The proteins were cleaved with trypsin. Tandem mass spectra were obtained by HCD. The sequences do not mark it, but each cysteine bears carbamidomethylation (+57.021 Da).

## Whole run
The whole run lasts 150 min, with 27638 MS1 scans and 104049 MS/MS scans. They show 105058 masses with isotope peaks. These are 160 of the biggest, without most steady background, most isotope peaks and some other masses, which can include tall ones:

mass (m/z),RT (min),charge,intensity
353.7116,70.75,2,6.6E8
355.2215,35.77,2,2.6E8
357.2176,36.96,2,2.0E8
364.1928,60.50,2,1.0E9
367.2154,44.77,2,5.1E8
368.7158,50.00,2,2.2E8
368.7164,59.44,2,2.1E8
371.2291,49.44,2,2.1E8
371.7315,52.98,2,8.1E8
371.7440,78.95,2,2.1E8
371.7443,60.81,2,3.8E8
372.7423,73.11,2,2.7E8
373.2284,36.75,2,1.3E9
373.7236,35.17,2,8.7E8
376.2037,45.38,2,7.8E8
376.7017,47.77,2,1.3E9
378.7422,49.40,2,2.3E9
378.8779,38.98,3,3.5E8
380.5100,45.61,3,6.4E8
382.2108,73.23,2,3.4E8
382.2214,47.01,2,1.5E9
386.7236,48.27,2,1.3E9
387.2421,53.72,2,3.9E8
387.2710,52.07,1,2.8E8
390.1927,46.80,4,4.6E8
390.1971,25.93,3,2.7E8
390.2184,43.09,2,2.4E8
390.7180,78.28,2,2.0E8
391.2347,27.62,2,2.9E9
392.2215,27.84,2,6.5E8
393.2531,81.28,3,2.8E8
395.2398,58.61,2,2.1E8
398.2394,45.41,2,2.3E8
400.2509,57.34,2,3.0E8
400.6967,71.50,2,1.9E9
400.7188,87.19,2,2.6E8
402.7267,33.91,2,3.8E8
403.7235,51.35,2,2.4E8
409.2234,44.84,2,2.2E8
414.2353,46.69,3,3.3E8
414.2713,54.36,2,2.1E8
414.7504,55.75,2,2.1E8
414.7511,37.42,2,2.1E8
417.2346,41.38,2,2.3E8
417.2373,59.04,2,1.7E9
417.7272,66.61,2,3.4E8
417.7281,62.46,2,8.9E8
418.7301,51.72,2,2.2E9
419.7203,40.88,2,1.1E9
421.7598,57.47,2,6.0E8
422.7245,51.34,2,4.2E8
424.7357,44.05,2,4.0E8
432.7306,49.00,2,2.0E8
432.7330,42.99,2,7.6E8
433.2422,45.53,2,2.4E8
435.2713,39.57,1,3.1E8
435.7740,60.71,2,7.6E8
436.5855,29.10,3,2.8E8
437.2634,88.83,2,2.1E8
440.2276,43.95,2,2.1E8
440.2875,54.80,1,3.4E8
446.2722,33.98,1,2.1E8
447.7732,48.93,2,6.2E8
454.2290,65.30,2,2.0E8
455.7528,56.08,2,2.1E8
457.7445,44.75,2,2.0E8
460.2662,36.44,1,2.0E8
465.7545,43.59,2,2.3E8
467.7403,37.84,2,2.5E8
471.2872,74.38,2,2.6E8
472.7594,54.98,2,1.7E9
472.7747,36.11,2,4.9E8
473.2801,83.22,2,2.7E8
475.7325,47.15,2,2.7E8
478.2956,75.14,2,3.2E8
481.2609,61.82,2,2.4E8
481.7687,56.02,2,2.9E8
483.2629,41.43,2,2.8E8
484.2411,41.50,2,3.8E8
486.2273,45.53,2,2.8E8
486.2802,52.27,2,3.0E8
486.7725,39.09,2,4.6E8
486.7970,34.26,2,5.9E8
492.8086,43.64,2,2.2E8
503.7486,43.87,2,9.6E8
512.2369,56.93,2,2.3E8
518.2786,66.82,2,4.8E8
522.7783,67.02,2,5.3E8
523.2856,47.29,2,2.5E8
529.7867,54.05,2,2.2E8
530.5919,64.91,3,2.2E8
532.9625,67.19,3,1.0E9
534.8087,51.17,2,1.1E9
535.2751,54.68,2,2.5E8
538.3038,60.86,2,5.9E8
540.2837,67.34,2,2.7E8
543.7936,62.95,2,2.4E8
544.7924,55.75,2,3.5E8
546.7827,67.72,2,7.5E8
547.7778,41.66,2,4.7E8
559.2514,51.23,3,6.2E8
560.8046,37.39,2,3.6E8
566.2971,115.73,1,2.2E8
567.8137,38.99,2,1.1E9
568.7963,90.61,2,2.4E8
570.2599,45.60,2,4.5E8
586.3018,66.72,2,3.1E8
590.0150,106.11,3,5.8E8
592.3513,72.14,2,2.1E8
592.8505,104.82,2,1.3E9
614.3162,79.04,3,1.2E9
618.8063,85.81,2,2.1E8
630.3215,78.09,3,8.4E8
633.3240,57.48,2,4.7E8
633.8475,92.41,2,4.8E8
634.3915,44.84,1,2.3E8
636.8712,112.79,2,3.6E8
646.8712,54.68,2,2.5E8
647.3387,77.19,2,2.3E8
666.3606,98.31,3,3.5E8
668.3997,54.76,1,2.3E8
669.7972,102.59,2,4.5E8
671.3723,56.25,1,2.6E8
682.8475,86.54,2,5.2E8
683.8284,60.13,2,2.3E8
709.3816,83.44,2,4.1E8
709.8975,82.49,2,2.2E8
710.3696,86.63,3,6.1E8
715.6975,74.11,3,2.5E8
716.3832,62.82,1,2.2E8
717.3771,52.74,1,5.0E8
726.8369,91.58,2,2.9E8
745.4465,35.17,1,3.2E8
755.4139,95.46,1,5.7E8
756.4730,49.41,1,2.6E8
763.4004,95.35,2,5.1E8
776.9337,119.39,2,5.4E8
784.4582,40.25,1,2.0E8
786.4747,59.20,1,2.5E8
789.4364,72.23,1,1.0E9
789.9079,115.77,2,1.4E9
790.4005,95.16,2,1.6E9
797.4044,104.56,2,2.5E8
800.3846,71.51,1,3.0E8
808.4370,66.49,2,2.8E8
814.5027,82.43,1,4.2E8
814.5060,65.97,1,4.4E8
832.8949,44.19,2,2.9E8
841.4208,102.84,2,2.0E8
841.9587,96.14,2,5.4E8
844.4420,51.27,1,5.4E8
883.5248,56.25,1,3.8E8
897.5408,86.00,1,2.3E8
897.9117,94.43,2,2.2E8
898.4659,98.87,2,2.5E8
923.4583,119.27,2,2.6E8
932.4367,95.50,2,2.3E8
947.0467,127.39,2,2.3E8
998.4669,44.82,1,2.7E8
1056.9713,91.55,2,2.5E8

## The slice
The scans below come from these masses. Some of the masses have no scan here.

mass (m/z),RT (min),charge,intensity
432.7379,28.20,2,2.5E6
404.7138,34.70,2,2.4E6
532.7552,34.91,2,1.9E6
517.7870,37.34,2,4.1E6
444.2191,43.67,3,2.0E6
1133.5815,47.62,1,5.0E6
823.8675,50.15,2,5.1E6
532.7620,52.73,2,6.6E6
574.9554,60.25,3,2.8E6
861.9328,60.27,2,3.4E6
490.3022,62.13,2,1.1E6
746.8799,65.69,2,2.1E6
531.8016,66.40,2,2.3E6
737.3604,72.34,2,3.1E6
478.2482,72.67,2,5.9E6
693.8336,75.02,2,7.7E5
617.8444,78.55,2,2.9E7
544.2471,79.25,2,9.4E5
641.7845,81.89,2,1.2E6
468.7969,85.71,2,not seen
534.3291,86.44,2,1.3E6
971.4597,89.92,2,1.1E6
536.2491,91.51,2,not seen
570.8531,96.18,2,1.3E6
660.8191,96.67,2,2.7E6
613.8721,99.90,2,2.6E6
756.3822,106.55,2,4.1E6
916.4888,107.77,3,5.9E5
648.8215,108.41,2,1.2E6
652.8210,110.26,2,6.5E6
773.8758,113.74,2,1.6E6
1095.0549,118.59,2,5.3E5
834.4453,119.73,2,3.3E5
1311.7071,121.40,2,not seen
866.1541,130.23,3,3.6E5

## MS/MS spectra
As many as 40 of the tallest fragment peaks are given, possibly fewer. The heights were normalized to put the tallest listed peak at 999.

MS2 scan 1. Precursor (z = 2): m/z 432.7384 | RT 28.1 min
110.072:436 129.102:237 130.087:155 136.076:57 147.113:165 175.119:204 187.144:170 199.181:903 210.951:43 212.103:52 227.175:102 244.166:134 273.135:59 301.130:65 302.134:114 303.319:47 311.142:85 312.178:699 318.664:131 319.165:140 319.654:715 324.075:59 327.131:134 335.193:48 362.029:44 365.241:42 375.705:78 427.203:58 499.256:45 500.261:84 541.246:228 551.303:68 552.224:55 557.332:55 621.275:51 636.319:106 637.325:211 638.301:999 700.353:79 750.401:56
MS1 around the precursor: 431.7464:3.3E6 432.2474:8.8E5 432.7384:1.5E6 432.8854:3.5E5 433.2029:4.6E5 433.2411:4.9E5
What it could be:
1) LLPNDHR, 0.99
Identified fragments:
110.072 436 Imm-H
129.102 237 unknown
130.087 155 unknown
136.076 57 unknown
147.113 165 unknown
175.119 204 y1
187.144 170 unknown
199.181 903 a2
210.951 43 unknown
212.103 52 int(PN)
227.175 102 b2
244.166 134 unknown
273.135 59 unknown
301.130 65 unknown
302.134 114 unknown
303.319 47 unknown
311.142 85 y5-NH3++
312.178 699 y2
318.664 131 unknown
319.165 140 unknown
319.654 715 y5++
324.075 59 unknown
327.131 134 int(PND)
335.193 48 unknown
362.029 44 unknown
365.241 42 unknown
375.705 78 unknown
427.203 58 y3
499.256 45 unknown
500.261 84 unknown
541.246 228 y4
551.303 68 unknown
552.224 55 unknown
557.332 55 unknown
621.275 51 y5-NH3
636.319 106 unknown
637.325 211 unknown
638.301 999 y5
700.353 79 unknown
750.401 56 unknown

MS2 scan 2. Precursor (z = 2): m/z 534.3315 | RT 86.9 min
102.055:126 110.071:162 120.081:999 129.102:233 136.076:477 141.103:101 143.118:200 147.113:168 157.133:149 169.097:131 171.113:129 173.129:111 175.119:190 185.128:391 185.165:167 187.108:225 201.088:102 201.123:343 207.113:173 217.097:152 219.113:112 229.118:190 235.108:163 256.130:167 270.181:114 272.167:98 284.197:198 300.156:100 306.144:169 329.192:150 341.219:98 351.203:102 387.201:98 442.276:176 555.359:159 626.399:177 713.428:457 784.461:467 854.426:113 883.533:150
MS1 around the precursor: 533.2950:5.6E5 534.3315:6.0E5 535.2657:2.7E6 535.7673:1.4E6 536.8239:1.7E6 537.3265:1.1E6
What it could be:
1) LAVASALLPGR, 0.99
Identified fragments:
102.055 126 unknown
110.071 162 unknown
120.081 999 unknown
129.102 233 unknown
136.076 477 unknown
141.103 101 unknown
143.118 200 unknown
147.113 168 unknown
157.133 149 a2
169.097 131 unknown
171.113 129 unknown
173.129 111 unknown
175.119 190 y1
185.128 391 b2
185.165 167 unknown
187.108 225 unknown
201.088 102 unknown
201.123 343 unknown
207.113 173 unknown
217.097 152 unknown
219.113 112 unknown
229.118 190 unknown
235.108 163 unknown
256.130 167 unknown
270.181 114 unknown
272.167 98 unknown
284.197 198 b3
300.156 100 unknown
306.144 169 unknown
329.192 150 y3
341.219 98 unknown
351.203 102 unknown
387.201 98 unknown
442.276 176 y4
555.359 159 y5
626.399 177 unknown
713.428 457 y7
784.461 467 y8
854.426 113 unknown
883.533 150 y9

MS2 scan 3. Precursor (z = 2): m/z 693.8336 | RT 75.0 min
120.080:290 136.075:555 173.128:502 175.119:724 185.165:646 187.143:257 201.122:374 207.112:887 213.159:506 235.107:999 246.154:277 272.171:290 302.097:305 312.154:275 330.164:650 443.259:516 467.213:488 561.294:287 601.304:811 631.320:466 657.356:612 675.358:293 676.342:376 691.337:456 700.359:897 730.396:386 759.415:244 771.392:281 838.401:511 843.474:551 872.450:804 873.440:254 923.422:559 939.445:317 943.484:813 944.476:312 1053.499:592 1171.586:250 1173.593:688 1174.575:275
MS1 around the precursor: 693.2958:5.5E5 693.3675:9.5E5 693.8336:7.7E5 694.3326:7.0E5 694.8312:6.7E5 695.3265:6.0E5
What it could be:
1) SFVNTFTTDQAR, 0.99
Identified fragments:
120.080 290 Imm-F
136.075 555 unknown
173.128 502 unknown
175.119 724 y1
185.165 646 unknown
187.143 257 unknown
201.122 374 unknown
207.112 887 a2
213.159 506 unknown
235.107 999 b2
246.154 277 y2
272.171 290 unknown
302.097 305 unknown
312.154 275 unknown
330.164 650 unknown
443.259 516 unknown
467.213 488 unknown
561.294 287 unknown
601.304 811 unknown
631.320 466 unknown
657.356 612 unknown
675.358 293 unknown
676.342 376 unknown
691.337 456 y6
700.359 897 unknown
730.396 386 unknown
759.415 244 unknown
771.392 281 unknown
838.401 511 y7
843.474 551 unknown
872.450 804 unknown
873.440 254 unknown
923.422 559 unknown
939.445 317 y8
943.484 813 unknown
944.476 312 unknown
1053.499 592 y9
1171.586 250 unknown
1173.593 688 unknown
1174.575 275 unknown

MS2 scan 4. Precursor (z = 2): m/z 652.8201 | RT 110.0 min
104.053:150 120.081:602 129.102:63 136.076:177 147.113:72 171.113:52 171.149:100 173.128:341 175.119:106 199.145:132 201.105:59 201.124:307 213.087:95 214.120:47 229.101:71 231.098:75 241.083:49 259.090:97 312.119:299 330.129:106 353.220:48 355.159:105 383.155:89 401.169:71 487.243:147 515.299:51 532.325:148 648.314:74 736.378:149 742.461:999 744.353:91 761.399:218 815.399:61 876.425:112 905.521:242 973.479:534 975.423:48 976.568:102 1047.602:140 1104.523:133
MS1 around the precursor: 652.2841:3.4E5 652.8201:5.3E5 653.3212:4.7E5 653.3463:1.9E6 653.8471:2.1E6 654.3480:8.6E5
What it could be:
1) SIMPDLYFYR, 0.99
Identified fragments:
104.053 150 Imm-M
120.081 602 Imm-F
129.102 63 unknown
136.076 177 Imm-Y
147.113 72 unknown
171.113 52 unknown
171.149 100 unknown
173.128 341 a2
175.119 106 y1
199.145 132 unknown
201.105 59 int(MP-CO)
201.124 307 b2
213.087 95 int(PD)
214.120 47 unknown
229.101 71 int(MP)
231.098 75 unknown
241.083 49 unknown
259.090 97 unknown
312.119 299 unknown
330.129 106 unknown
353.220 48 unknown
355.159 105 unknown
383.155 89 unknown
401.169 71 unknown
487.243 147 y7++
515.299 51 unknown
532.325 148 unknown
648.314 74 y4
736.378 149 unknown
742.461 999 unknown
744.353 91 unknown
761.399 218 y5
815.399 61 unknown
876.425 112 y6
905.521 242 unknown
973.479 534 y7
975.423 48 unknown
976.568 102 unknown
1047.602 140 unknown
1104.523 133 y8

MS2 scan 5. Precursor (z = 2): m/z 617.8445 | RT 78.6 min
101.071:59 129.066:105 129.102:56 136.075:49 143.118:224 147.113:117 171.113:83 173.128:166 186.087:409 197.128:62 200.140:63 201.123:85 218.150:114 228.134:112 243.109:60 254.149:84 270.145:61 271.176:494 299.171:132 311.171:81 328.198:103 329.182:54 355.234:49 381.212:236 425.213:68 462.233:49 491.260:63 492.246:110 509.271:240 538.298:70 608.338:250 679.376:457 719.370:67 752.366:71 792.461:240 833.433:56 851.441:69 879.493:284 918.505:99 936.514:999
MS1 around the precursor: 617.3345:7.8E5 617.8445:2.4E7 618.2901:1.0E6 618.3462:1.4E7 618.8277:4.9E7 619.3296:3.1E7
What it could be:
1) AGGLGSLAVQYAK, 0.99
Identified fragments:
101.071 59 a2
129.066 105 b2
129.102 56 y1-H2O
136.075 49 Imm-Y
143.118 224 int(GL-CO)
147.113 117 y1
171.113 83 int(GL)
173.128 166 unknown
186.087 409 b3
197.128 62 unknown
200.140 63 y2-H2O
201.123 85 y2-NH3
218.150 114 y2
228.134 112 int(VQ)
243.109 60 unknown
254.149 84 unknown
270.145 61 unknown
271.176 494 a4
299.171 132 b4
311.171 81 unknown
328.198 103 unknown
329.182 54 int(GSLA)
355.234 49 unknown
381.212 236 y3
425.213 68 b6-H2O
462.233 49 int(AVQY)
491.260 63 y4-H2O
492.246 110 y4-NH3
509.271 240 y4
538.298 70 b7-H2O
608.338 250 y5
679.376 457 y6
719.370 67 unknown
752.366 71 unknown
792.461 240 y7
833.433 56 unknown
851.441 69 unknown
879.493 284 y8
918.505 99 y9-H2O
936.514 999 y9

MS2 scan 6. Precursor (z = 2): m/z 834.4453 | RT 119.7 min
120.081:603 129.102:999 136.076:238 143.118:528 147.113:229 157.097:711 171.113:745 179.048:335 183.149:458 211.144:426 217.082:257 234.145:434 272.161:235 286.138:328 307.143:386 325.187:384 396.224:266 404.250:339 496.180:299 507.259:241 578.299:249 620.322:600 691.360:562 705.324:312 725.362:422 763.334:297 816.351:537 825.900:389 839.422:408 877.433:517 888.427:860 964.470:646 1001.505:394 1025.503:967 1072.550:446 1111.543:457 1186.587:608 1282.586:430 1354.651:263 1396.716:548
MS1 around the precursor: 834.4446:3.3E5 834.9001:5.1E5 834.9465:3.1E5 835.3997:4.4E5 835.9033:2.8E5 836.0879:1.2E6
What it could be:
1) AVTPLNALYFASLCK, 0.99
Identified fragments:
120.081 603 Imm-F
129.102 999 y1-H2O
136.076 238 Imm-Y
143.118 528 a2
147.113 229 y1
157.097 711 unknown
171.113 745 b2
179.048 335 unknown
183.149 458 unknown
211.144 426 unknown
217.082 257 unknown
234.145 434 unknown
272.161 235 b3
286.138 328 unknown
307.143 386 y2
325.187 384 int(PLN)
396.224 266 int(PLNA)
404.250 339 unknown
496.180 299 unknown
507.259 241 y4
578.299 249 y5
620.322 600 unknown
691.360 562 unknown
705.324 312 unknown
725.362 422 y6
763.334 297 unknown
816.351 537 unknown
825.900 389 unknown
839.422 408 unknown
877.433 517 unknown
888.427 860 y7
964.470 646 unknown
1001.505 394 y8
1025.503 967 unknown
1072.550 446 y9
1111.543 457 unknown
1186.587 608 y10
1282.586 430 unknown
1354.651 263 unknown
1396.716 548 y12

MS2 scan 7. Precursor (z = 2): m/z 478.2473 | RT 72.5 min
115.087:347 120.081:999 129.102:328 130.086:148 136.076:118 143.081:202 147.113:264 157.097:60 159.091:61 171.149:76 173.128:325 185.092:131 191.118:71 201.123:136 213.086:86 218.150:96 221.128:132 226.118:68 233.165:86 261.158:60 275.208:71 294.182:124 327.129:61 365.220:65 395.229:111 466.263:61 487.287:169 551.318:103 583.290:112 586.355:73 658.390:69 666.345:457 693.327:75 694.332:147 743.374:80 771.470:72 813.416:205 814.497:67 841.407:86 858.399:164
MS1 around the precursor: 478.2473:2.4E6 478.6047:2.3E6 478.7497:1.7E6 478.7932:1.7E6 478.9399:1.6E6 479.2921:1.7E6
What it could be:
1) AAFDKEFK, 0.98
Identified fragments:
115.087 347 a2
120.081 999 Imm-F
129.102 328 y1-H2O
130.086 148 y1-NH3
136.076 118 unknown
143.081 202 b2
147.113 264 y1
157.097 60 unknown
159.091 61 unknown
171.149 76 unknown
173.128 325 unknown
185.092 131 unknown
191.118 71 unknown
201.123 136 unknown
213.086 86 unknown
218.150 96 unknown
221.128 132 unknown
226.118 68 unknown
233.165 86 unknown
261.158 60 unknown
275.208 71 unknown
294.182 124 y2
327.129 61 unknown
365.220 65 unknown
395.229 111 unknown
466.263 61 unknown
487.287 169 unknown
551.318 103 y4
583.290 112 unknown
586.355 73 unknown
658.390 69 unknown
666.345 457 y5
693.327 75 unknown
694.332 147 unknown
743.374 80 unknown
771.470 72 unknown
813.416 205 y6
814.497 67 unknown
841.407 86 unknown
858.399 164 unknown

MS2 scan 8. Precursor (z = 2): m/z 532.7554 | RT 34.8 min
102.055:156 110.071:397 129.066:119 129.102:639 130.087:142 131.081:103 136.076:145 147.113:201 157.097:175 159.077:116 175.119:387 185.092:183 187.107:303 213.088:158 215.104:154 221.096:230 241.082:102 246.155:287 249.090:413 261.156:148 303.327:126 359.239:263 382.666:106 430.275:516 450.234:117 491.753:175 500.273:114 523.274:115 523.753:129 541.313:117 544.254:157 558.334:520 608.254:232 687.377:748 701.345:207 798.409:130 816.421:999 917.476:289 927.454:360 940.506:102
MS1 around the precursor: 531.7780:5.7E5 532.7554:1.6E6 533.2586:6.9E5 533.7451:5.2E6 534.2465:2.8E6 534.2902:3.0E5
What it could be:
1) M(+15.99)TEEQALAR, 0.99
Identified fragments:
102.055 156 Imm-E
110.071 397 unknown
129.066 119 unknown
129.102 639 unknown
130.087 142 unknown
131.081 103 unknown
136.076 145 unknown
147.113 201 unknown
157.097 175 unknown
159.077 116 unknown
175.119 387 y1
185.092 183 b2-CH4SO
187.107 303 unknown
213.088 158 unknown
215.104 154 unknown
221.096 230 a2
241.082 102 unknown
246.155 287 y2
249.090 413 b2
261.156 148 unknown
303.327 126 unknown
359.239 263 y3
382.666 106 unknown
430.275 516 y4
450.234 117 y8-H2O++
491.753 175 unknown
500.273 114 unknown
523.274 115 unknown
523.753 129 parent-H2O++
541.313 117 y5-NH3
544.254 157 unknown
558.334 520 y5
608.254 232 unknown
687.377 748 y6
701.345 207 unknown
798.409 130 y7-H2O
816.421 999 y7
917.476 289 y8
927.454 360 unknown
940.506 102 unknown

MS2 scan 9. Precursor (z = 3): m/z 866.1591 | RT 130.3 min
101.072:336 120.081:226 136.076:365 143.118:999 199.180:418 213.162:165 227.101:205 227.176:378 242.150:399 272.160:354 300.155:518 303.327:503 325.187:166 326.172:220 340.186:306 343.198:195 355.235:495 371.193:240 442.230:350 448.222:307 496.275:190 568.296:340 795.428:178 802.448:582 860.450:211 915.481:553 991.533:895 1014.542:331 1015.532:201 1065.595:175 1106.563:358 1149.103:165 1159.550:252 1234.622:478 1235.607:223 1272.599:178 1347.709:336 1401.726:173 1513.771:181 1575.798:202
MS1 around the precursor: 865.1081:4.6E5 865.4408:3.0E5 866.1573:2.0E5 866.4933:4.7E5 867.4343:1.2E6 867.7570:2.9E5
What it could be:
1) LIQLTPELLDIIQDPVQNHQLR, 0.90
Identified fragments:
101.072 336 Imm-Q
120.081 226 unknown
136.076 365 unknown
143.118 999 unknown
199.180 418 a2
213.162 165 unknown
227.101 205 unknown
227.176 378 b2
242.150 399 unknown
272.160 354 unknown
300.155 518 unknown
303.327 503 unknown
325.187 166 int(PVQ)
326.172 220 unknown
340.186 306 int(PEL)
343.198 195 int(QLT)
355.235 495 b3
371.193 240 unknown
442.230 350 unknown
448.222 307 unknown
496.275 190 y8++
568.296 340 int(PELLD)
795.428 178 y6
802.448 582 unknown
860.450 211 unknown
915.481 553 unknown
991.533 895 y8
1014.542 331 y17++
1015.532 201 unknown
1065.595 175 unknown
1106.563 358 y9
1149.103 165 unknown
1159.550 252 unknown
1234.622 478 y10
1235.607 223 unknown
1272.599 178 unknown
1347.709 336 y11
1401.726 173 unknown
1513.771 181 unknown
1575.798 202 y13

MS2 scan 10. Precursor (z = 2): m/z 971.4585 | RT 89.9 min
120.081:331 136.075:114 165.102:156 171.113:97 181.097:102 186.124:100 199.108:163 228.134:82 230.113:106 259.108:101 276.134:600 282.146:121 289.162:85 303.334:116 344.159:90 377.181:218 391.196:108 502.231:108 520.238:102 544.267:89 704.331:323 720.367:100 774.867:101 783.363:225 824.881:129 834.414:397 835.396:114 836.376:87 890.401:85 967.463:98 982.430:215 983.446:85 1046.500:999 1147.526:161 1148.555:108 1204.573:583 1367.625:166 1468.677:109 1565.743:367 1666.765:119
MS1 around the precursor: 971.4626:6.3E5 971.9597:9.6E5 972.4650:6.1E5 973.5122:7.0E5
What it could be:
1) FQTPTYGTPDNGNFLNR, 0.99
Identified fragments:
120.081 331 Imm-F
136.075 114 Imm-Y
165.102 156 unknown
171.113 97 int(TP-CO)
181.097 102 int(TP-H2O)
186.124 100 unknown
199.108 163 int(TP)
228.134 82 int(LN)
230.113 106 int(QT)
259.108 101 b2-NH3
276.134 600 b2
282.146 121 unknown
289.162 85 y2
303.334 116 unknown
344.159 90 unknown
377.181 218 b3
391.196 108 unknown
502.231 108 unknown
520.238 102 int(PTYGT)
544.267 89 unknown
704.331 323 unknown
720.367 100 y6
774.867 101 y14-NH3++
783.363 225 y14++
824.881 129 y15-H2O++
834.414 397 y7
835.396 114 unknown
836.376 87 unknown
890.401 85 unknown
967.463 98 unknown
982.430 215 unknown
983.446 85 unknown
1046.500 999 y9
1147.526 161 unknown
1148.555 108 unknown
1204.573 583 y11
1367.625 166 y12
1468.677 109 y13
1565.743 367 y14
1666.765 119 y15

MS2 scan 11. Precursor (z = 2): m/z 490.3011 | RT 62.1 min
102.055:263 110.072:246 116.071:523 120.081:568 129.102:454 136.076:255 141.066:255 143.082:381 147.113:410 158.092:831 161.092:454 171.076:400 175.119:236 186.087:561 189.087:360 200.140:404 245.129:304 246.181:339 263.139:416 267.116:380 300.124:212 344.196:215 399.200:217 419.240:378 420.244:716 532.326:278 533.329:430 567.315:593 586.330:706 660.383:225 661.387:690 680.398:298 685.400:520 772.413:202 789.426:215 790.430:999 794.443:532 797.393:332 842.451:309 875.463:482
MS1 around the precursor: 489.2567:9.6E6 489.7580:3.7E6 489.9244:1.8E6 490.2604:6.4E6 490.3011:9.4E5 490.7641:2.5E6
What it could be: no confident match

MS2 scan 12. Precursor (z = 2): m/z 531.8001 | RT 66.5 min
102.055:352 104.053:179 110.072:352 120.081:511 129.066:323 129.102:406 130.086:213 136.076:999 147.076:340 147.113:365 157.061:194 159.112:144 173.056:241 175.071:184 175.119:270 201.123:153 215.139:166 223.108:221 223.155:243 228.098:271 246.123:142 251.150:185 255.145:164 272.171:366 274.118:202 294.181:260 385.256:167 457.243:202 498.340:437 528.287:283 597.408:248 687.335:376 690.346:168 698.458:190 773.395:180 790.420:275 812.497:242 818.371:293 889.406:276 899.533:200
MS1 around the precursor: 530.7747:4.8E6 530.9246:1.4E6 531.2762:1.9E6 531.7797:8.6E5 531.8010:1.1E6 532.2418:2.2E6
What it could be:
1) YSNTVILPR, 0.99
Identified fragments:
102.055 352 unknown
104.053 179 unknown
110.072 352 unknown
120.081 511 unknown
129.066 323 unknown
129.102 406 unknown
130.086 213 unknown
136.076 999 Imm-Y
147.076 340 unknown
147.113 365 unknown
157.061 194 unknown
159.112 144 unknown
173.056 241 unknown
175.071 184 unknown
175.119 270 y1
201.123 153 unknown
215.139 166 unknown
223.108 221 a2
223.155 243 unknown
228.098 271 unknown
246.123 142 unknown
251.150 185 unknown
255.145 164 y2-NH3
272.171 366 y2
274.118 202 unknown
294.181 260 unknown
385.256 167 y3
457.243 202 unknown
498.340 437 y4
528.287 283 unknown
597.408 248 y5
687.335 376 unknown
690.346 168 unknown
698.458 190 y6
773.395 180 unknown
790.420 275 unknown
812.497 242 y7
818.371 293 unknown
889.406 276 unknown
899.533 200 y8

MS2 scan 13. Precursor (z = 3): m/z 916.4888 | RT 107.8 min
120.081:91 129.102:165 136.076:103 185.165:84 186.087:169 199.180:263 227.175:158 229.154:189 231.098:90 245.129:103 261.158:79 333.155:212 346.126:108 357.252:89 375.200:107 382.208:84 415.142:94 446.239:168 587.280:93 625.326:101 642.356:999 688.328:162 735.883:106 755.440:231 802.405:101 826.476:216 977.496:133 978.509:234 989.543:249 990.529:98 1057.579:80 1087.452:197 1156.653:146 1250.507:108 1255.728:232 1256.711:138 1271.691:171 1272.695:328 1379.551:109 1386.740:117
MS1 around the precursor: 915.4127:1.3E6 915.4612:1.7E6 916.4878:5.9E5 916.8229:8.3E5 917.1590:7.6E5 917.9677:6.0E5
What it could be:
1) IIFDTEKPIVVTEDSAYAIPVANNK, 0.90
Identified fragments:
120.081 91 Imm-F
129.102 165 y1-H2O
136.076 103 Imm-Y
185.165 84 unknown
186.087 169 int(AN)
199.180 263 a2
227.175 158 b2
229.154 189 unknown
231.098 90 int(TE)
245.129 103 unknown
261.158 79 y2
333.155 212 unknown
346.126 108 int(DTE)
357.252 89 unknown
375.200 107 y3
382.208 84 int(PVAN)
415.142 94 unknown
446.239 168 y4
587.280 93 unknown
625.326 101 y6-NH3
642.356 999 y6
688.328 162 unknown
735.883 106 unknown
755.440 231 y7
802.405 101 unknown
826.476 216 y8
977.496 133 unknown
978.509 234 unknown
989.543 249 y9
990.529 98 unknown
1057.579 80 b9
1087.452 197 unknown
1156.653 146 b10
1250.507 108 unknown
1255.728 232 b11
1256.711 138 unknown
1271.691 171 unknown
1272.695 328 unknown
1379.551 109 unknown
1386.740 117 unknown

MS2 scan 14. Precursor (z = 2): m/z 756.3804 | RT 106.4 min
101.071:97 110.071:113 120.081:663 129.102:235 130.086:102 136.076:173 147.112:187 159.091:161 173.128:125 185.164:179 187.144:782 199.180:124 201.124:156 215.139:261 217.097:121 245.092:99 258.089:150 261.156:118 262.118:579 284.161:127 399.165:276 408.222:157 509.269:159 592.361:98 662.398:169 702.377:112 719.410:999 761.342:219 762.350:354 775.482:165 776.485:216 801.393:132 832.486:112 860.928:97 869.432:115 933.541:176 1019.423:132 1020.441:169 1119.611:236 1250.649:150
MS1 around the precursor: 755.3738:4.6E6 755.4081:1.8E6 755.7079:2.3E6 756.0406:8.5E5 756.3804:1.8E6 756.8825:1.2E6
What it could be:
1) FNMGETIPLTFNK, 0.99
Identified fragments:
101.071 97 unknown
110.071 113 unknown
120.081 663 Imm-F
129.102 235 y1-H2O
130.086 102 y1-NH3
136.076 173 unknown
147.112 187 y1
159.091 161 unknown
173.128 125 unknown
185.164 179 unknown
187.144 782 int(TI-CO)
199.180 124 unknown
201.124 156 unknown
215.139 261 int(TI)
217.097 121 unknown
245.092 99 b2-NH3
258.089 150 unknown
261.156 118 y2
262.118 579 b2
284.161 127 unknown
399.165 276 unknown
408.222 157 y3
509.269 159 y4
592.361 98 unknown
662.398 169 unknown
702.377 112 y6-NH3
719.410 999 y6
761.342 219 unknown
762.350 354 unknown
775.482 165 unknown
776.485 216 unknown
801.393 132 unknown
832.486 112 y7
860.928 97 unknown
869.432 115 unknown
933.541 176 y8
1019.423 132 unknown
1020.441 169 unknown
1119.611 236 y10
1250.649 150 y11

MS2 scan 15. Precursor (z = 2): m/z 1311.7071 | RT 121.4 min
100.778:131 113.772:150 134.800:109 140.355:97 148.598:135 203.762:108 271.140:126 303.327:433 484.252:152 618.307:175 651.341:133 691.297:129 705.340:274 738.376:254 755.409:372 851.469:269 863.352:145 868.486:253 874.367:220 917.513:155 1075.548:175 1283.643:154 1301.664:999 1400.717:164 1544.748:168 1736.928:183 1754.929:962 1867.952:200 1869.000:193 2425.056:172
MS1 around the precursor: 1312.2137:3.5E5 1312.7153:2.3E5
What it could be:
1) ASLNVGNVLPLGSVPEGTIVSNVEEK, 0.90
Identified fragments:
100.778 131 unknown
113.772 150 unknown
134.800 109 unknown
140.355 97 unknown
148.598 135 unknown
203.762 108 unknown
271.140 126 int(NVG)
303.327 433 unknown
484.252 152 unknown
618.307 175 y5
651.341 133 unknown
691.297 129 unknown
705.340 274 y6
738.376 254 b8-NH3
755.409 372 b8
851.469 269 b9-NH3
863.352 145 unknown
868.486 253 b9
874.367 220 unknown
917.513 155 unknown
1075.548 175 y10
1283.643 154 y12-H2O
1301.664 999 y12
1400.717 164 y13
1544.748 168 unknown
1736.928 183 y17-H2O
1754.929 962 y17
1867.952 200 unknown
1869.000 193 unknown
2425.056 172 unknown

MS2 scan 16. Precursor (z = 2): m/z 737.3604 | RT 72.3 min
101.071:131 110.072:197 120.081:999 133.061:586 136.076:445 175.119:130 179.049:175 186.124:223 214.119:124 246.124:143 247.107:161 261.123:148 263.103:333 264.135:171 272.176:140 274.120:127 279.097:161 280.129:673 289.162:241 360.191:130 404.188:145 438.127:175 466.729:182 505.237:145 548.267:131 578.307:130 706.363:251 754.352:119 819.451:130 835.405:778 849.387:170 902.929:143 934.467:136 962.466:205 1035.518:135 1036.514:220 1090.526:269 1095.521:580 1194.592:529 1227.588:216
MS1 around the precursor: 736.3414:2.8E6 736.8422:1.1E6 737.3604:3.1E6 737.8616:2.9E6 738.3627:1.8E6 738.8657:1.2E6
What it could be:
1) NVQVHQEPYVFN, 0.99
Identified fragments:
101.071 131 Imm-Q
110.072 197 Imm-H
120.081 999 Imm-F
133.061 586 y1
136.076 445 Imm-Y
175.119 130 unknown
179.049 175 unknown
186.124 223 a2
214.119 124 b2
246.124 143 unknown
247.107 161 unknown
261.123 148 int(PY)
263.103 333 y2-NH3
264.135 171 unknown
272.176 140 unknown
274.120 127 unknown
279.097 161 unknown
280.129 673 y2
289.162 241 unknown
360.191 130 int(PYV)
404.188 145 unknown
438.127 175 unknown
466.729 182 b8++
505.237 145 unknown
548.267 131 b9++
578.307 130 b5
706.363 251 b6
754.352 119 unknown
819.451 130 unknown
835.405 778 b7
849.387 170 unknown
902.929 143 unknown
934.467 136 unknown
962.466 205 unknown
1035.518 135 unknown
1036.514 220 unknown
1090.526 269 unknown
1095.521 580 b9
1194.592 529 b10
1227.588 216 unknown

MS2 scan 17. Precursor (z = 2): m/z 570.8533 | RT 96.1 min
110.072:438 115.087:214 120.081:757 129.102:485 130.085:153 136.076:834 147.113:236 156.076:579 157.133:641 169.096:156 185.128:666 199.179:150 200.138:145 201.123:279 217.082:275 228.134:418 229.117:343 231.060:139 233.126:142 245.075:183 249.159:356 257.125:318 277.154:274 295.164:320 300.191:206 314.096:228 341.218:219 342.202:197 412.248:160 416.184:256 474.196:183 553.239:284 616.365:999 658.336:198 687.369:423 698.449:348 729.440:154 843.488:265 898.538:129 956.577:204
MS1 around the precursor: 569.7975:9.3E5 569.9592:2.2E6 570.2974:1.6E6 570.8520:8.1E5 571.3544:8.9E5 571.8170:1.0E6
What it could be:
1) ALLNIPASLTK, 0.99
Identified fragments:
110.072 438 unknown
115.087 214 unknown
120.081 757 unknown
129.102 485 y1-H2O
130.085 153 y1-NH3
136.076 834 unknown
147.113 236 y1
156.076 579 unknown
157.133 641 a2
169.096 156 unknown
185.128 666 b2
199.179 150 unknown
200.138 145 unknown
201.123 279 unknown
217.082 275 unknown
228.134 418 unknown
229.117 343 unknown
231.060 139 unknown
233.126 142 unknown
245.075 183 unknown
249.159 356 unknown
257.125 318 unknown
277.154 274 unknown
295.164 320 unknown
300.191 206 unknown
314.096 228 unknown
341.218 219 int(LLN)
342.202 197 unknown
412.248 160 unknown
416.184 256 unknown
474.196 183 unknown
553.239 284 unknown
616.365 999 y6
658.336 198 unknown
687.369 423 unknown
698.449 348 unknown
729.440 154 unknown
843.488 265 y8
898.538 129 unknown
956.577 204 y9

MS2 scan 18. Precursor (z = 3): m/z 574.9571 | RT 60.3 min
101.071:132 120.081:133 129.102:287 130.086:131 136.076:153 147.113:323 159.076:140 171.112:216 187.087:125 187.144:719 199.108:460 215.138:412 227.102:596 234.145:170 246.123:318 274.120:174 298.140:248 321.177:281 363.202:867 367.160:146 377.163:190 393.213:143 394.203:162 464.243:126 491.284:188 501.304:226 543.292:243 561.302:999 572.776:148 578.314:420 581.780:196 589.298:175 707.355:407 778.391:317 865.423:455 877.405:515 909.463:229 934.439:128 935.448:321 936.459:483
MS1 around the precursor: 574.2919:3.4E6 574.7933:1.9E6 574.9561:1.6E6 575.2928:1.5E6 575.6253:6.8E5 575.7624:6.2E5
What it could be:
1) PTPPPAPEASAESGLSSK, 0.99
Identified fragments:
101.071 132 unknown
120.081 133 unknown
129.102 287 y1-H2O
130.086 131 y1-NH3
136.076 153 unknown
147.113 323 y1
159.076 140 int(AS)
171.112 216 a2
187.087 125 unknown
187.144 719 unknown
199.108 460 b2
215.138 412 unknown
227.102 596 int(PE)
234.145 170 y2
246.123 318 unknown
274.120 174 unknown
298.140 248 int(APE)
321.177 281 y3
363.202 867 int(PPPA)
367.160 146 unknown
377.163 190 unknown
393.213 143 b4
394.203 162 unknown
464.243 126 unknown
491.284 188 y5
501.304 226 unknown
543.292 243 b6-H2O
561.302 999 b6
572.776 148 y12-H2O++
578.314 420 y6
581.780 196 y12++
589.298 175 int(PPPAPE)
707.355 407 y7
778.391 317 y8
865.423 455 y9
877.405 515 unknown
909.463 229 unknown
934.439 128 unknown
935.448 321 unknown
936.459 483 y10

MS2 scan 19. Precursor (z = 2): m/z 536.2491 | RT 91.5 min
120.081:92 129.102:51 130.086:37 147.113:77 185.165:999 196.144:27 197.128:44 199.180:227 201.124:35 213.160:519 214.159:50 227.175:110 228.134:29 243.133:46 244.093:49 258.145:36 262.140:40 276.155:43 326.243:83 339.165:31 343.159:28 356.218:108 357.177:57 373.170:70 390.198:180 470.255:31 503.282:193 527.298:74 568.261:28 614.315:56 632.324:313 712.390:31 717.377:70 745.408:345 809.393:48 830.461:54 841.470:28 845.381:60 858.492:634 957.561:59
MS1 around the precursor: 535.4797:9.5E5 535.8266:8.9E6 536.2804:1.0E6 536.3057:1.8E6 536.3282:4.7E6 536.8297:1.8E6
What it could be:
1) FDGALFMDR, 0.70
2) KFM(+15.99)EENEK picked at isotope +1, 0.10
The fragments do not clearly separate these candidates.
Identified fragments (top candidate):
120.081 92 Imm-F
129.102 51 unknown
130.086 37 unknown
147.113 77 unknown
185.165 999 unknown
196.144 27 unknown
197.128 44 unknown
199.180 227 unknown
201.124 35 unknown
213.160 519 unknown
214.159 50 unknown
227.175 110 unknown
228.134 29 unknown
243.133 46 unknown
244.093 49 unknown
258.145 36 unknown
262.140 40 unknown
276.155 43 unknown
326.243 83 unknown
339.165 31 unknown
343.159 28 unknown
356.218 108 unknown
357.177 57 unknown
373.170 70 unknown
390.198 180 unknown
470.255 31 unknown
503.282 193 unknown
527.298 74 unknown
568.261 28 y4
614.315 56 unknown
632.324 313 unknown
712.390 31 unknown
717.377 70 unknown
745.408 345 unknown
809.393 48 y7
830.461 54 unknown
841.470 28 unknown
845.381 60 unknown
858.492 634 unknown
957.561 59 unknown

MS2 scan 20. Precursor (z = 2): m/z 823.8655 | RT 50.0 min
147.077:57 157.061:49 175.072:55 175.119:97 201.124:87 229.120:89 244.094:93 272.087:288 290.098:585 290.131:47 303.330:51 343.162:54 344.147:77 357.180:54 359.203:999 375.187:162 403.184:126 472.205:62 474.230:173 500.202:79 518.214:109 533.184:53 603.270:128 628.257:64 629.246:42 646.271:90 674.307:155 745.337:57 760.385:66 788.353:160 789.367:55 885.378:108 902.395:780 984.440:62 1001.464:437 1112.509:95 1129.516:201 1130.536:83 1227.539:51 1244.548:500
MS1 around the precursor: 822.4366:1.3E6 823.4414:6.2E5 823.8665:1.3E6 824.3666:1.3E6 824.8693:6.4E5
What it could be:
1) SSDIDQVNNAEDPSR, 0.99
Identified fragments:
147.077 57 a2
157.061 49 b2-H2O
175.072 55 b2
175.119 97 y1
201.124 87 int(DI-CO)
229.120 89 int(DI)
244.094 93 int(DQ)
272.087 288 b3-H2O
290.098 585 b3
290.131 47 unknown
303.330 51 unknown
343.162 54 int(DQV)
344.147 77 int(DID)
357.180 54 unknown
359.203 999 y3
375.187 162 a4
403.184 126 b4
472.205 62 int(DIDQ)
474.230 173 y4
500.202 79 b5-H2O
518.214 109 b5
533.184 53 unknown
603.270 128 y5
628.257 64 b6-H2O
629.246 42 b6-NH3
646.271 90 b6
674.307 155 y6
745.337 57 b7
760.385 66 unknown
788.353 160 y7
789.367 55 unknown
885.378 108 y8-NH3
902.395 780 y8
984.440 62 y9-NH3
1001.464 437 y9
1112.509 95 y10-NH3
1129.516 201 y10
1130.536 83 unknown
1227.539 51 unknown
1244.548 500 y11

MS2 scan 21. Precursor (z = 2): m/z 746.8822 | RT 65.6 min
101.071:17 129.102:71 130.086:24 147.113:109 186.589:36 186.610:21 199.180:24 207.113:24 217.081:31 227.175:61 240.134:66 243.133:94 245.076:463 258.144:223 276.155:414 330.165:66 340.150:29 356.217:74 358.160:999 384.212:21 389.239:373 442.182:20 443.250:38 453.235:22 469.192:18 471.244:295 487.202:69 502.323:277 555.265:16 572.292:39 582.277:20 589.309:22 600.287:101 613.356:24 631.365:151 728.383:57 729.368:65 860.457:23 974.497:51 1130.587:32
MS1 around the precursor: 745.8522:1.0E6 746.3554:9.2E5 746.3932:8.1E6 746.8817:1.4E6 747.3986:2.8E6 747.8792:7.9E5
What it could be:
1) SFQGVNGTLGGNSVR, 0.55
Identified fragments:
101.071 17 Imm-Q
129.102 71 unknown
130.086 24 unknown
147.113 109 unknown
186.589 36 unknown
186.610 21 unknown
199.180 24 unknown
207.113 24 a2
217.081 31 unknown
227.175 61 unknown
240.134 66 unknown
243.133 94 unknown
245.076 463 unknown
258.144 223 unknown
276.155 414 unknown
330.165 66 unknown
340.150 29 unknown
356.217 74 unknown
358.160 999 unknown
384.212 21 unknown
389.239 373 unknown
442.182 20 unknown
443.250 38 unknown
453.235 22 unknown
469.192 18 unknown
471.244 295 unknown
487.202 69 unknown
502.323 277 unknown
555.265 16 unknown
572.292 39 unknown
582.277 20 unknown
589.309 22 y6
600.287 101 unknown
613.356 24 unknown
631.365 151 unknown
728.383 57 unknown
729.368 65 unknown
860.457 23 y9
974.497 51 y10
1130.587 32 y12

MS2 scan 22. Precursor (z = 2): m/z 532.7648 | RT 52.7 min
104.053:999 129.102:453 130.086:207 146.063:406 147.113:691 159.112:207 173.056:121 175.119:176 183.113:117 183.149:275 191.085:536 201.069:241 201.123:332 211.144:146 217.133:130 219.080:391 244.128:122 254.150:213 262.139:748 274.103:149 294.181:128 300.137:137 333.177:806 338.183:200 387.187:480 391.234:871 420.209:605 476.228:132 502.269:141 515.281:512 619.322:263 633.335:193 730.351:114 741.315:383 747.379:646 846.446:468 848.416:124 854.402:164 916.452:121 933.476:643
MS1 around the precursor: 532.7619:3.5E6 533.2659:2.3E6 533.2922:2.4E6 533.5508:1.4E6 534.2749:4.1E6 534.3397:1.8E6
What it could be:
1) MSVNNQPFK, 0.99
Identified fragments:
104.053 999 Imm-M
129.102 453 y1-H2O
130.086 207 y1-NH3
146.063 406 unknown
147.113 691 y1
159.112 207 unknown
173.056 121 unknown
175.119 176 unknown
183.113 117 unknown
183.149 275 unknown
191.085 536 a2
201.069 241 b2-H2O
201.123 332 unknown
211.144 146 unknown
217.133 130 unknown
219.080 391 b2
244.128 122 unknown
254.150 213 unknown
262.139 748 unknown
274.103 149 unknown
294.181 128 y2
300.137 137 b3-H2O
333.177 806 unknown
338.183 200 unknown
387.187 480 unknown
391.234 871 y3
420.209 605 unknown
476.228 132 unknown
502.269 141 y4-NH3
515.281 512 unknown
619.322 263 unknown
633.335 193 y5
730.351 114 y6-NH3
741.315 383 unknown
747.379 646 y6
846.446 468 y7
848.416 124 unknown
854.402 164 unknown
916.452 121 y8-NH3
933.476 643 y8

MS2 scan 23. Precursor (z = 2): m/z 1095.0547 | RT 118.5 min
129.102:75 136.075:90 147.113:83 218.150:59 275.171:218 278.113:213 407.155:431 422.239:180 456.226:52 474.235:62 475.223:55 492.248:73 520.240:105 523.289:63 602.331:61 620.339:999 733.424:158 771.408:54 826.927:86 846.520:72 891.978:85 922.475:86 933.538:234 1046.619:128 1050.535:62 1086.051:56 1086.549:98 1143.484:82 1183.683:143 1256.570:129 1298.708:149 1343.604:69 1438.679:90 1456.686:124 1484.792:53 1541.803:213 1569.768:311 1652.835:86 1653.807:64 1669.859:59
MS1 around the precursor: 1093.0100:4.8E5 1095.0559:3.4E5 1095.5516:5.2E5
What it could be:
1) YNEIQGWDHLSLLPTFGAK, 0.99
Identified fragments:
129.102 75 y1-H2O
136.075 90 Imm-Y
147.113 83 y1
218.150 59 y2
275.171 218 y3
278.113 213 b2
407.155 431 b3
422.239 180 y4
456.226 52 unknown
474.235 62 int(PTFGA)
475.223 55 unknown
492.248 73 a4
520.240 105 b4
523.289 63 y5
602.331 61 y6-H2O
620.339 999 y6
733.424 158 y7
771.408 54 y14++
826.927 86 y15-NH3++
846.520 72 unknown
891.978 85 y16++
922.475 86 unknown
933.538 234 y9
1046.619 128 y10
1050.535 62 unknown
1086.051 56 parent-H2O++
1086.549 98 parent-NH3++
1143.484 82 b9
1183.683 143 y11
1256.570 129 b10
1298.708 149 y12
1343.604 69 b11
1438.679 90 b12-H2O
1456.686 124 b12
1484.792 53 y13
1541.803 213 y14
1569.768 311 b13
1652.835 86 y15-NH3
1653.807 64 unknown
1669.859 59 y15

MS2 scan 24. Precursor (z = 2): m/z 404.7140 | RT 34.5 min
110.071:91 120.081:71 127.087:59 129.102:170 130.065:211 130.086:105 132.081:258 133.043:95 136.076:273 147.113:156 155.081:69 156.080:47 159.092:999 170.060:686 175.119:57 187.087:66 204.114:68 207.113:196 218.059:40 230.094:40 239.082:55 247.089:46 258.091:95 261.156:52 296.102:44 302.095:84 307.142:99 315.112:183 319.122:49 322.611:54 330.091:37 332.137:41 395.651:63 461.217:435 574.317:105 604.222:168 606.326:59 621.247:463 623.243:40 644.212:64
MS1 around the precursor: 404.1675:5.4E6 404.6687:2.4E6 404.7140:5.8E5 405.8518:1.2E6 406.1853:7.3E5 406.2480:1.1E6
What it could be:
1) AYAELNK, 0.50
Identified fragments:
110.071 91 unknown
120.081 71 unknown
127.087 59 unknown
129.102 170 y1-H2O
130.065 211 unknown
130.086 105 y1-NH3
132.081 258 unknown
133.043 95 unknown
136.076 273 Imm-Y
147.113 156 y1
155.081 69 unknown
156.080 47 unknown
159.092 999 unknown
170.060 686 unknown
175.119 57 unknown
187.087 66 unknown
204.114 68 unknown
207.113 196 a2
218.059 40 unknown
230.094 40 unknown
239.082 55 unknown
247.089 46 unknown
258.091 95 unknown
261.156 52 y2
296.102 44 unknown
302.095 84 unknown
307.142 99 unknown
315.112 183 unknown
319.122 49 unknown
322.611 54 unknown
330.091 37 unknown
332.137 41 unknown
395.651 63 unknown
461.217 435 unknown
574.317 105 y5
604.222 168 unknown
606.326 59 unknown
621.247 463 unknown
623.243 40 unknown
644.212 64 unknown

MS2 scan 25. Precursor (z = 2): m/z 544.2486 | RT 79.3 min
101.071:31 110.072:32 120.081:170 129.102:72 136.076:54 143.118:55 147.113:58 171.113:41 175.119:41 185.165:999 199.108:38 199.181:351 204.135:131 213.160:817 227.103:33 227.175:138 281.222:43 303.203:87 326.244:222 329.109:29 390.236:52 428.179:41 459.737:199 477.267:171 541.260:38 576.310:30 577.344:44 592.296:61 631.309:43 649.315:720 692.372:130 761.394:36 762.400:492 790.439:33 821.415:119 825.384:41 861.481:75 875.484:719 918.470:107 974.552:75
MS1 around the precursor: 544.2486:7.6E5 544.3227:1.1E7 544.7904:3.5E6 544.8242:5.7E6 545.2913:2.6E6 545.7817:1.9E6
What it could be:
1) FDGALFM(+15.99)DR, 0.90
Identified fragments:
101.071 31 unknown
110.072 32 unknown
120.081 170 Imm-F
129.102 72 unknown
136.076 54 unknown
143.118 55 unknown
147.113 58 unknown
171.113 41 unknown
175.119 41 y1
185.165 999 unknown
199.108 38 unknown
199.181 351 unknown
204.135 131 unknown
213.160 817 unknown
227.103 33 unknown
227.175 138 unknown
281.222 43 unknown
303.203 87 unknown
326.244 222 unknown
329.109 29 unknown
390.236 52 unknown
428.179 41 unknown
459.737 199 unknown
477.267 171 unknown
541.260 38 unknown
576.310 30 unknown
577.344 44 unknown
592.296 61 unknown
631.309 43 unknown
649.315 720 unknown
692.372 130 unknown
761.394 36 y7-CH4SO
762.400 492 unknown
790.439 33 unknown
821.415 119 unknown
825.384 41 y7
861.481 75 unknown
875.484 719 unknown
918.470 107 unknown
974.552 75 unknown
Likely also present: IVLLGDSSVGK, 2+, precursor 544.32. Ions: y1 147.11, y2 204.14, b2 213.16, y3 303.20, b3 326.24, y4 390.24, y5 477.27, y6 592.30, y7 649.32, y8 762.40, y9 875.48, y10 974.55

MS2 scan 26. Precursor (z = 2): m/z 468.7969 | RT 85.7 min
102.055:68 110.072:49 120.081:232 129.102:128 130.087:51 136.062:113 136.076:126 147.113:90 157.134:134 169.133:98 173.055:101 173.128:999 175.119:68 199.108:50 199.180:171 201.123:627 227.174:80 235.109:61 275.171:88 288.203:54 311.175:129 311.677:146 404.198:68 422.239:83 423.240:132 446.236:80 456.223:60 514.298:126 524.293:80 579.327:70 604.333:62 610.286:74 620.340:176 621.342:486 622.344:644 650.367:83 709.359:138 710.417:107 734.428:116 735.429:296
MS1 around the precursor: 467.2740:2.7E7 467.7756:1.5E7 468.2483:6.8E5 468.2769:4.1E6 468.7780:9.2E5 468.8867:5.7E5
What it could be:
1) ILPVPELR, 0.65
Identified fragments:
102.055 68 Imm-E
110.072 49 unknown
120.081 232 unknown
129.102 128 unknown
130.087 51 unknown
136.062 113 unknown
136.076 126 unknown
147.113 90 unknown
157.134 134 unknown
169.133 98 unknown
173.055 101 unknown
173.128 999 unknown
175.119 68 y1
199.108 50 unknown
199.180 171 a2
201.123 627 unknown
227.174 80 b2
235.109 61 unknown
275.171 88 unknown
288.203 54 y2
311.175 129 unknown
311.677 146 unknown
404.198 68 unknown
422.239 83 unknown
423.240 132 unknown
446.236 80 unknown
456.223 60 unknown
514.298 126 y4
524.293 80 unknown
579.327 70 unknown
604.333 62 unknown
610.286 74 unknown
620.340 176 unknown
621.342 486 unknown
622.344 644 unknown
650.367 83 unknown
709.359 138 unknown
710.417 107 y6
734.428 116 unknown
735.429 296 unknown

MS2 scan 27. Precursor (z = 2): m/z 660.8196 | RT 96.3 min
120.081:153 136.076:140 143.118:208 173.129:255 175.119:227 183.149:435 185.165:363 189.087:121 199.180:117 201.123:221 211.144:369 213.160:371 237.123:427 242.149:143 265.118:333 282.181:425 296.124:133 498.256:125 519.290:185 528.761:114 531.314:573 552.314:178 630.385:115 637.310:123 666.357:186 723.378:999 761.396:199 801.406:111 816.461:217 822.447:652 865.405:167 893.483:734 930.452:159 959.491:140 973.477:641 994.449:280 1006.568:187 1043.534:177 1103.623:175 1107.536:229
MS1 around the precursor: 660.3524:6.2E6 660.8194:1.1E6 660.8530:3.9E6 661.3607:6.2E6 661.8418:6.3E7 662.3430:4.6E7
Compared with scan 4, this peptide measures about 16.00 Da heavier. Recurring here: scan 4's b2, y1, y5 and y7.
What it could be:
1) SIM(+15.99)PDLYFYR, 0.60
Identified fragments:
120.081 153 Imm-F
136.076 140 Imm-Y
143.118 208 unknown
173.129 255 a2
175.119 227 y1
183.149 435 unknown
185.165 363 unknown
189.087 121 unknown
199.180 117 unknown
201.123 221 b2
211.144 369 unknown
213.160 371 unknown
237.123 427 unknown
242.149 143 unknown
265.118 333 unknown
282.181 425 unknown
296.124 133 unknown
498.256 125 unknown
519.290 185 unknown
528.761 114 unknown
531.314 573 unknown
552.314 178 unknown
630.385 115 unknown
637.310 123 unknown
666.357 186 unknown
723.378 999 unknown
761.396 199 y5
801.406 111 unknown
816.461 217 unknown
822.447 652 unknown
865.405 167 unknown
893.483 734 unknown
930.452 159 unknown
959.491 140 unknown
973.477 641 y7
994.449 280 unknown
1006.568 187 unknown
1043.534 177 unknown
1103.623 175 unknown
1107.536 229 unknown

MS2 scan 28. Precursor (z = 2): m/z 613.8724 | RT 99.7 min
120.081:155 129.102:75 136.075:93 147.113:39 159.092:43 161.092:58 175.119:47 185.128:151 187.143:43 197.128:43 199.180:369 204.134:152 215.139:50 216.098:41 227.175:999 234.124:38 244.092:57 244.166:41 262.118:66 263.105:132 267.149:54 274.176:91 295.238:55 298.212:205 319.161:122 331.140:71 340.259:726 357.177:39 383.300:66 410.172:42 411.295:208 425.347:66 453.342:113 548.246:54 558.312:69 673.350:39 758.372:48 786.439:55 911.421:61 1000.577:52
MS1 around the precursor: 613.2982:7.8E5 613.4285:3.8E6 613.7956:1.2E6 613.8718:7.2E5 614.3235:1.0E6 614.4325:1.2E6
What it could be:
1) LLTLLDSPINK, 0.50
2) IALLEEARRR, 0.20
The fragments do not clearly separate these candidates.
Identified fragments (top candidate):
120.081 155 unknown
129.102 75 y1-H2O
136.075 93 unknown
147.113 39 y1
159.092 43 unknown
161.092 58 unknown
175.119 47 unknown
185.128 151 unknown
187.143 43 unknown
197.128 43 unknown
199.180 369 a2
204.134 152 unknown
215.139 50 unknown
216.098 41 unknown
227.175 999 b2
234.124 38 unknown
244.092 57 unknown
244.166 41 unknown
262.118 66 unknown
263.105 132 unknown
267.149 54 unknown
274.176 91 unknown
295.238 55 unknown
298.212 205 unknown
319.161 122 unknown
331.140 71 unknown
340.259 726 unknown
357.177 39 unknown
383.300 66 unknown
410.172 42 unknown
411.295 208 unknown
425.347 66 unknown
453.342 113 unknown
548.246 54 unknown
558.312 69 unknown
673.350 39 y6
758.372 48 unknown
786.439 55 y7
911.421 61 unknown
1000.577 52 y9

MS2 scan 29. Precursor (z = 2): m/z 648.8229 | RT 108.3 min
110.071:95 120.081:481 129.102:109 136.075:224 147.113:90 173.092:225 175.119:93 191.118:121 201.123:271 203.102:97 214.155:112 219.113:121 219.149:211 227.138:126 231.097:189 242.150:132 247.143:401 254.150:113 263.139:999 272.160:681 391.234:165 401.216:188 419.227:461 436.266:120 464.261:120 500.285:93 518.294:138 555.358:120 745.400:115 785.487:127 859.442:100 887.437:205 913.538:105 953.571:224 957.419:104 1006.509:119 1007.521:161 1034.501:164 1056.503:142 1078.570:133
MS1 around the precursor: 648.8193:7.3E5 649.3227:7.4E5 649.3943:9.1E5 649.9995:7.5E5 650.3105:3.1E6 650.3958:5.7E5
What it could be:
1) VINHPYYFPF, 0.50
Identified fragments:
110.071 95 Imm-H
120.081 481 Imm-F
129.102 109 unknown
136.075 224 Imm-Y
147.113 90 unknown
173.092 225 unknown
175.119 93 unknown
191.118 121 unknown
201.123 271 unknown
203.102 97 unknown
214.155 112 unknown
219.113 121 unknown
219.149 211 unknown
227.138 126 unknown
231.097 189 unknown
242.150 132 unknown
247.143 401 unknown
254.150 113 unknown
263.139 999 y2
272.160 681 b5-H2O++
391.234 165 unknown
401.216 188 unknown
419.227 461 unknown
436.266 120 a4
464.261 120 b4
500.285 93 unknown
518.294 138 unknown
555.358 120 unknown
745.400 115 unknown
785.487 127 unknown
859.442 100 a7
887.437 205 b7
913.538 105 unknown
953.571 224 unknown
957.419 104 unknown
1006.509 119 a8
1007.521 161 unknown
1034.501 164 b8
1056.503 142 unknown
1078.570 133 unknown

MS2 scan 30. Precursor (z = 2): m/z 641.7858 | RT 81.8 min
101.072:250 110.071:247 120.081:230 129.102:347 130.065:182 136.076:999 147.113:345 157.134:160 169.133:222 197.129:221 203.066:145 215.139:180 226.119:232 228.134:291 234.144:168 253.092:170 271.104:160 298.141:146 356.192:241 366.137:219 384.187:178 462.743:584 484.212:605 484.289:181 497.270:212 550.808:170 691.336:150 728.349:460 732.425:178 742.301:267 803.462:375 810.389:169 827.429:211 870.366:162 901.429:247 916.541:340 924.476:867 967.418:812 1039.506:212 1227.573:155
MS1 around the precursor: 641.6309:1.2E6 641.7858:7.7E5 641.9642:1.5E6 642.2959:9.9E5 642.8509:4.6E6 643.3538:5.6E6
What it could be:
1) DSIPQMDSFDK, 0.99
Identified fragments:
101.072 250 Imm-Q
110.071 247 unknown
120.081 230 Imm-F
129.102 347 y1-H2O
130.065 182 unknown
136.076 999 unknown
147.113 345 y1
157.134 160 unknown
169.133 222 unknown
197.129 221 unknown
203.066 145 b2
215.139 180 unknown
226.119 232 unknown
228.134 291 unknown
234.144 168 unknown
253.092 170 unknown
271.104 160 unknown
298.141 146 b3-H2O
356.192 241 unknown
366.137 219 unknown
384.187 178 unknown
462.743 584 unknown
484.212 605 y8++
484.289 181 unknown
497.270 212 unknown
550.808 170 unknown
691.336 150 unknown
728.349 460 unknown
732.425 178 unknown
742.301 267 y6
803.462 375 unknown
810.389 169 unknown
827.429 211 unknown
870.366 162 y7
901.429 247 unknown
916.541 340 unknown
924.476 867 unknown
967.418 812 y8
1039.506 212 unknown
1227.573 155 unknown

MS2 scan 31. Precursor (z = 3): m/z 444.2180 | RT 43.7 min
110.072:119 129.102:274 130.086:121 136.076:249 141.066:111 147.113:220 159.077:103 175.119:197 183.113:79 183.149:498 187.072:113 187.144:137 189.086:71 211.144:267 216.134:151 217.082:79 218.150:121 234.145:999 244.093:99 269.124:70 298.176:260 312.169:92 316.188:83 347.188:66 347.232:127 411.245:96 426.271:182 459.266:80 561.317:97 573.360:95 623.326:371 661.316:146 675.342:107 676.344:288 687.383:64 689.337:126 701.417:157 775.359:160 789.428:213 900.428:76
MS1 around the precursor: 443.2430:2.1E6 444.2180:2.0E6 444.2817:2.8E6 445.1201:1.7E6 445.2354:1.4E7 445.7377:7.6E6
What it could be:
1) LTSENYPDVHR, 0.90
Identified fragments:
110.072 119 Imm-H
129.102 274 unknown
130.086 121 unknown
136.076 249 Imm-Y
141.066 111 unknown
147.113 220 unknown
159.077 103 unknown
175.119 197 y1
183.113 79 unknown
183.149 498 unknown
187.072 113 unknown
187.144 137 a2
189.086 71 unknown
211.144 267 unknown
216.134 151 unknown
217.082 79 unknown
218.150 121 unknown
234.145 999 unknown
244.093 99 unknown
269.124 70 unknown
298.176 260 unknown
312.169 92 y5++
316.188 83 unknown
347.188 66 unknown
347.232 127 unknown
411.245 96 y3
426.271 182 unknown
459.266 80 unknown
561.317 97 unknown
573.360 95 unknown
623.326 371 y5
661.316 146 unknown
675.342 107 unknown
676.344 288 unknown
687.383 64 unknown
689.337 126 unknown
701.417 157 unknown
775.359 160 unknown
789.428 213 unknown
900.428 76 y7

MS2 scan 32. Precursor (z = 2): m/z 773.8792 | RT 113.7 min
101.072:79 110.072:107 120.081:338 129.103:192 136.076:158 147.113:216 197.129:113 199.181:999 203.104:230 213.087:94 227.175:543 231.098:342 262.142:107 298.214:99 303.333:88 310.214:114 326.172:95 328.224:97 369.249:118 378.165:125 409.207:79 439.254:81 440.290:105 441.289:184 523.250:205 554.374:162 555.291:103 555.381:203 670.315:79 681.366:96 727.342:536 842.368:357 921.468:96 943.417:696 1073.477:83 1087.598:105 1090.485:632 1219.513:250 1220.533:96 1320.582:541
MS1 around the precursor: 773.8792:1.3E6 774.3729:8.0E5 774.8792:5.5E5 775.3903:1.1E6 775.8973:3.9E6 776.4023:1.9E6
What it could be:
1) LLTEFTDGFNFDK, 0.99
Identified fragments:
101.072 79 unknown
110.072 107 unknown
120.081 338 Imm-F
129.103 192 y1-H2O
136.076 158 unknown
147.113 216 y1
197.129 113 unknown
199.181 999 a2
203.104 230 int(TE-CO)
213.087 94 int(TE-H2O)
227.175 543 b2
231.098 342 int(TE)
262.142 107 y2
298.214 99 unknown
303.333 88 unknown
310.214 114 b3-H2O
326.172 95 unknown
328.224 97 b3
369.249 118 unknown
378.165 125 int(TEF)
409.207 79 y3
439.254 81 b4-H2O
440.290 105 unknown
441.289 184 unknown
523.250 205 y4
554.374 162 unknown
555.291 103 unknown
555.381 203 unknown
670.315 79 y5
681.366 96 unknown
727.342 536 y6
842.368 357 y7
921.468 96 unknown
943.417 696 y8
1073.477 83 unknown
1087.598 105 unknown
1090.485 632 y9
1219.513 250 unknown
1220.533 96 unknown
1320.582 541 y11

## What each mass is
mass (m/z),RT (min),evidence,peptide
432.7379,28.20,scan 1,LLPNDHR
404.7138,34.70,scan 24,AYAELNK (only a guess)
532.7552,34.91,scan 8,M(+15.99)TEEQALAR
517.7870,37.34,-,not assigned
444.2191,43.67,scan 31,LTSENYPDVHR
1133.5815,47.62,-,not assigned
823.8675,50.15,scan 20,SSDIDQVNNAEDPSR
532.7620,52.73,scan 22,MSVNNQPFK
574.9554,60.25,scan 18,PTPPPAPEASAESGLSSK
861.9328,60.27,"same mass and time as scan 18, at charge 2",PTPPPAPEASAESGLSSK
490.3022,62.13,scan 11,not assigned
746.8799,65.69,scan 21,SFQGVNGTLGGNSVR (uncertain)
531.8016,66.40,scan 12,YSNTVILPR
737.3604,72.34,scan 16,NVQVHQEPYVFN
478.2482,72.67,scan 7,AAFDKEFK
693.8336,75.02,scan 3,SFVNTFTTDQAR
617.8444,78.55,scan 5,AGGLGSLAVQYAK
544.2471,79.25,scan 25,FDGALFM(+15.99)DR
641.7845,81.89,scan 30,DSIPQMDSFDK
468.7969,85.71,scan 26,ILPVPELR (uncertain)
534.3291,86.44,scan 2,LAVASALLPGR
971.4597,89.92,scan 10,FQTPTYGTPDNGNFLNR
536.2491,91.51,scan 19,FDGALFMDR (uncertain)
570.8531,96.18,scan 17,ALLNIPASLTK
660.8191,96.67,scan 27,SIM(+15.99)PDLYFYR (uncertain)
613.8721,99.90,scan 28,LLTLLDSPINK (only a guess)
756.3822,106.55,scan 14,FNMGETIPLTFNK
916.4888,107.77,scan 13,IIFDTEKPIVVTEDSAYAIPVANNK
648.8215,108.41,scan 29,VINHPYYFPF (uncertain)
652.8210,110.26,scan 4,SIMPDLYFYR
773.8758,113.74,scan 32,LLTEFTDGFNFDK
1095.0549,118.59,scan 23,YNEIQGWDHLSLLPTFGAK
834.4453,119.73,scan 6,AVTPLNALYFASLCK
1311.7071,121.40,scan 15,ASLNVGNVLPLGSVPEGTIVSNVEEK
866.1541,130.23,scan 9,LIQLTPELLDIIQDPVQNHQLR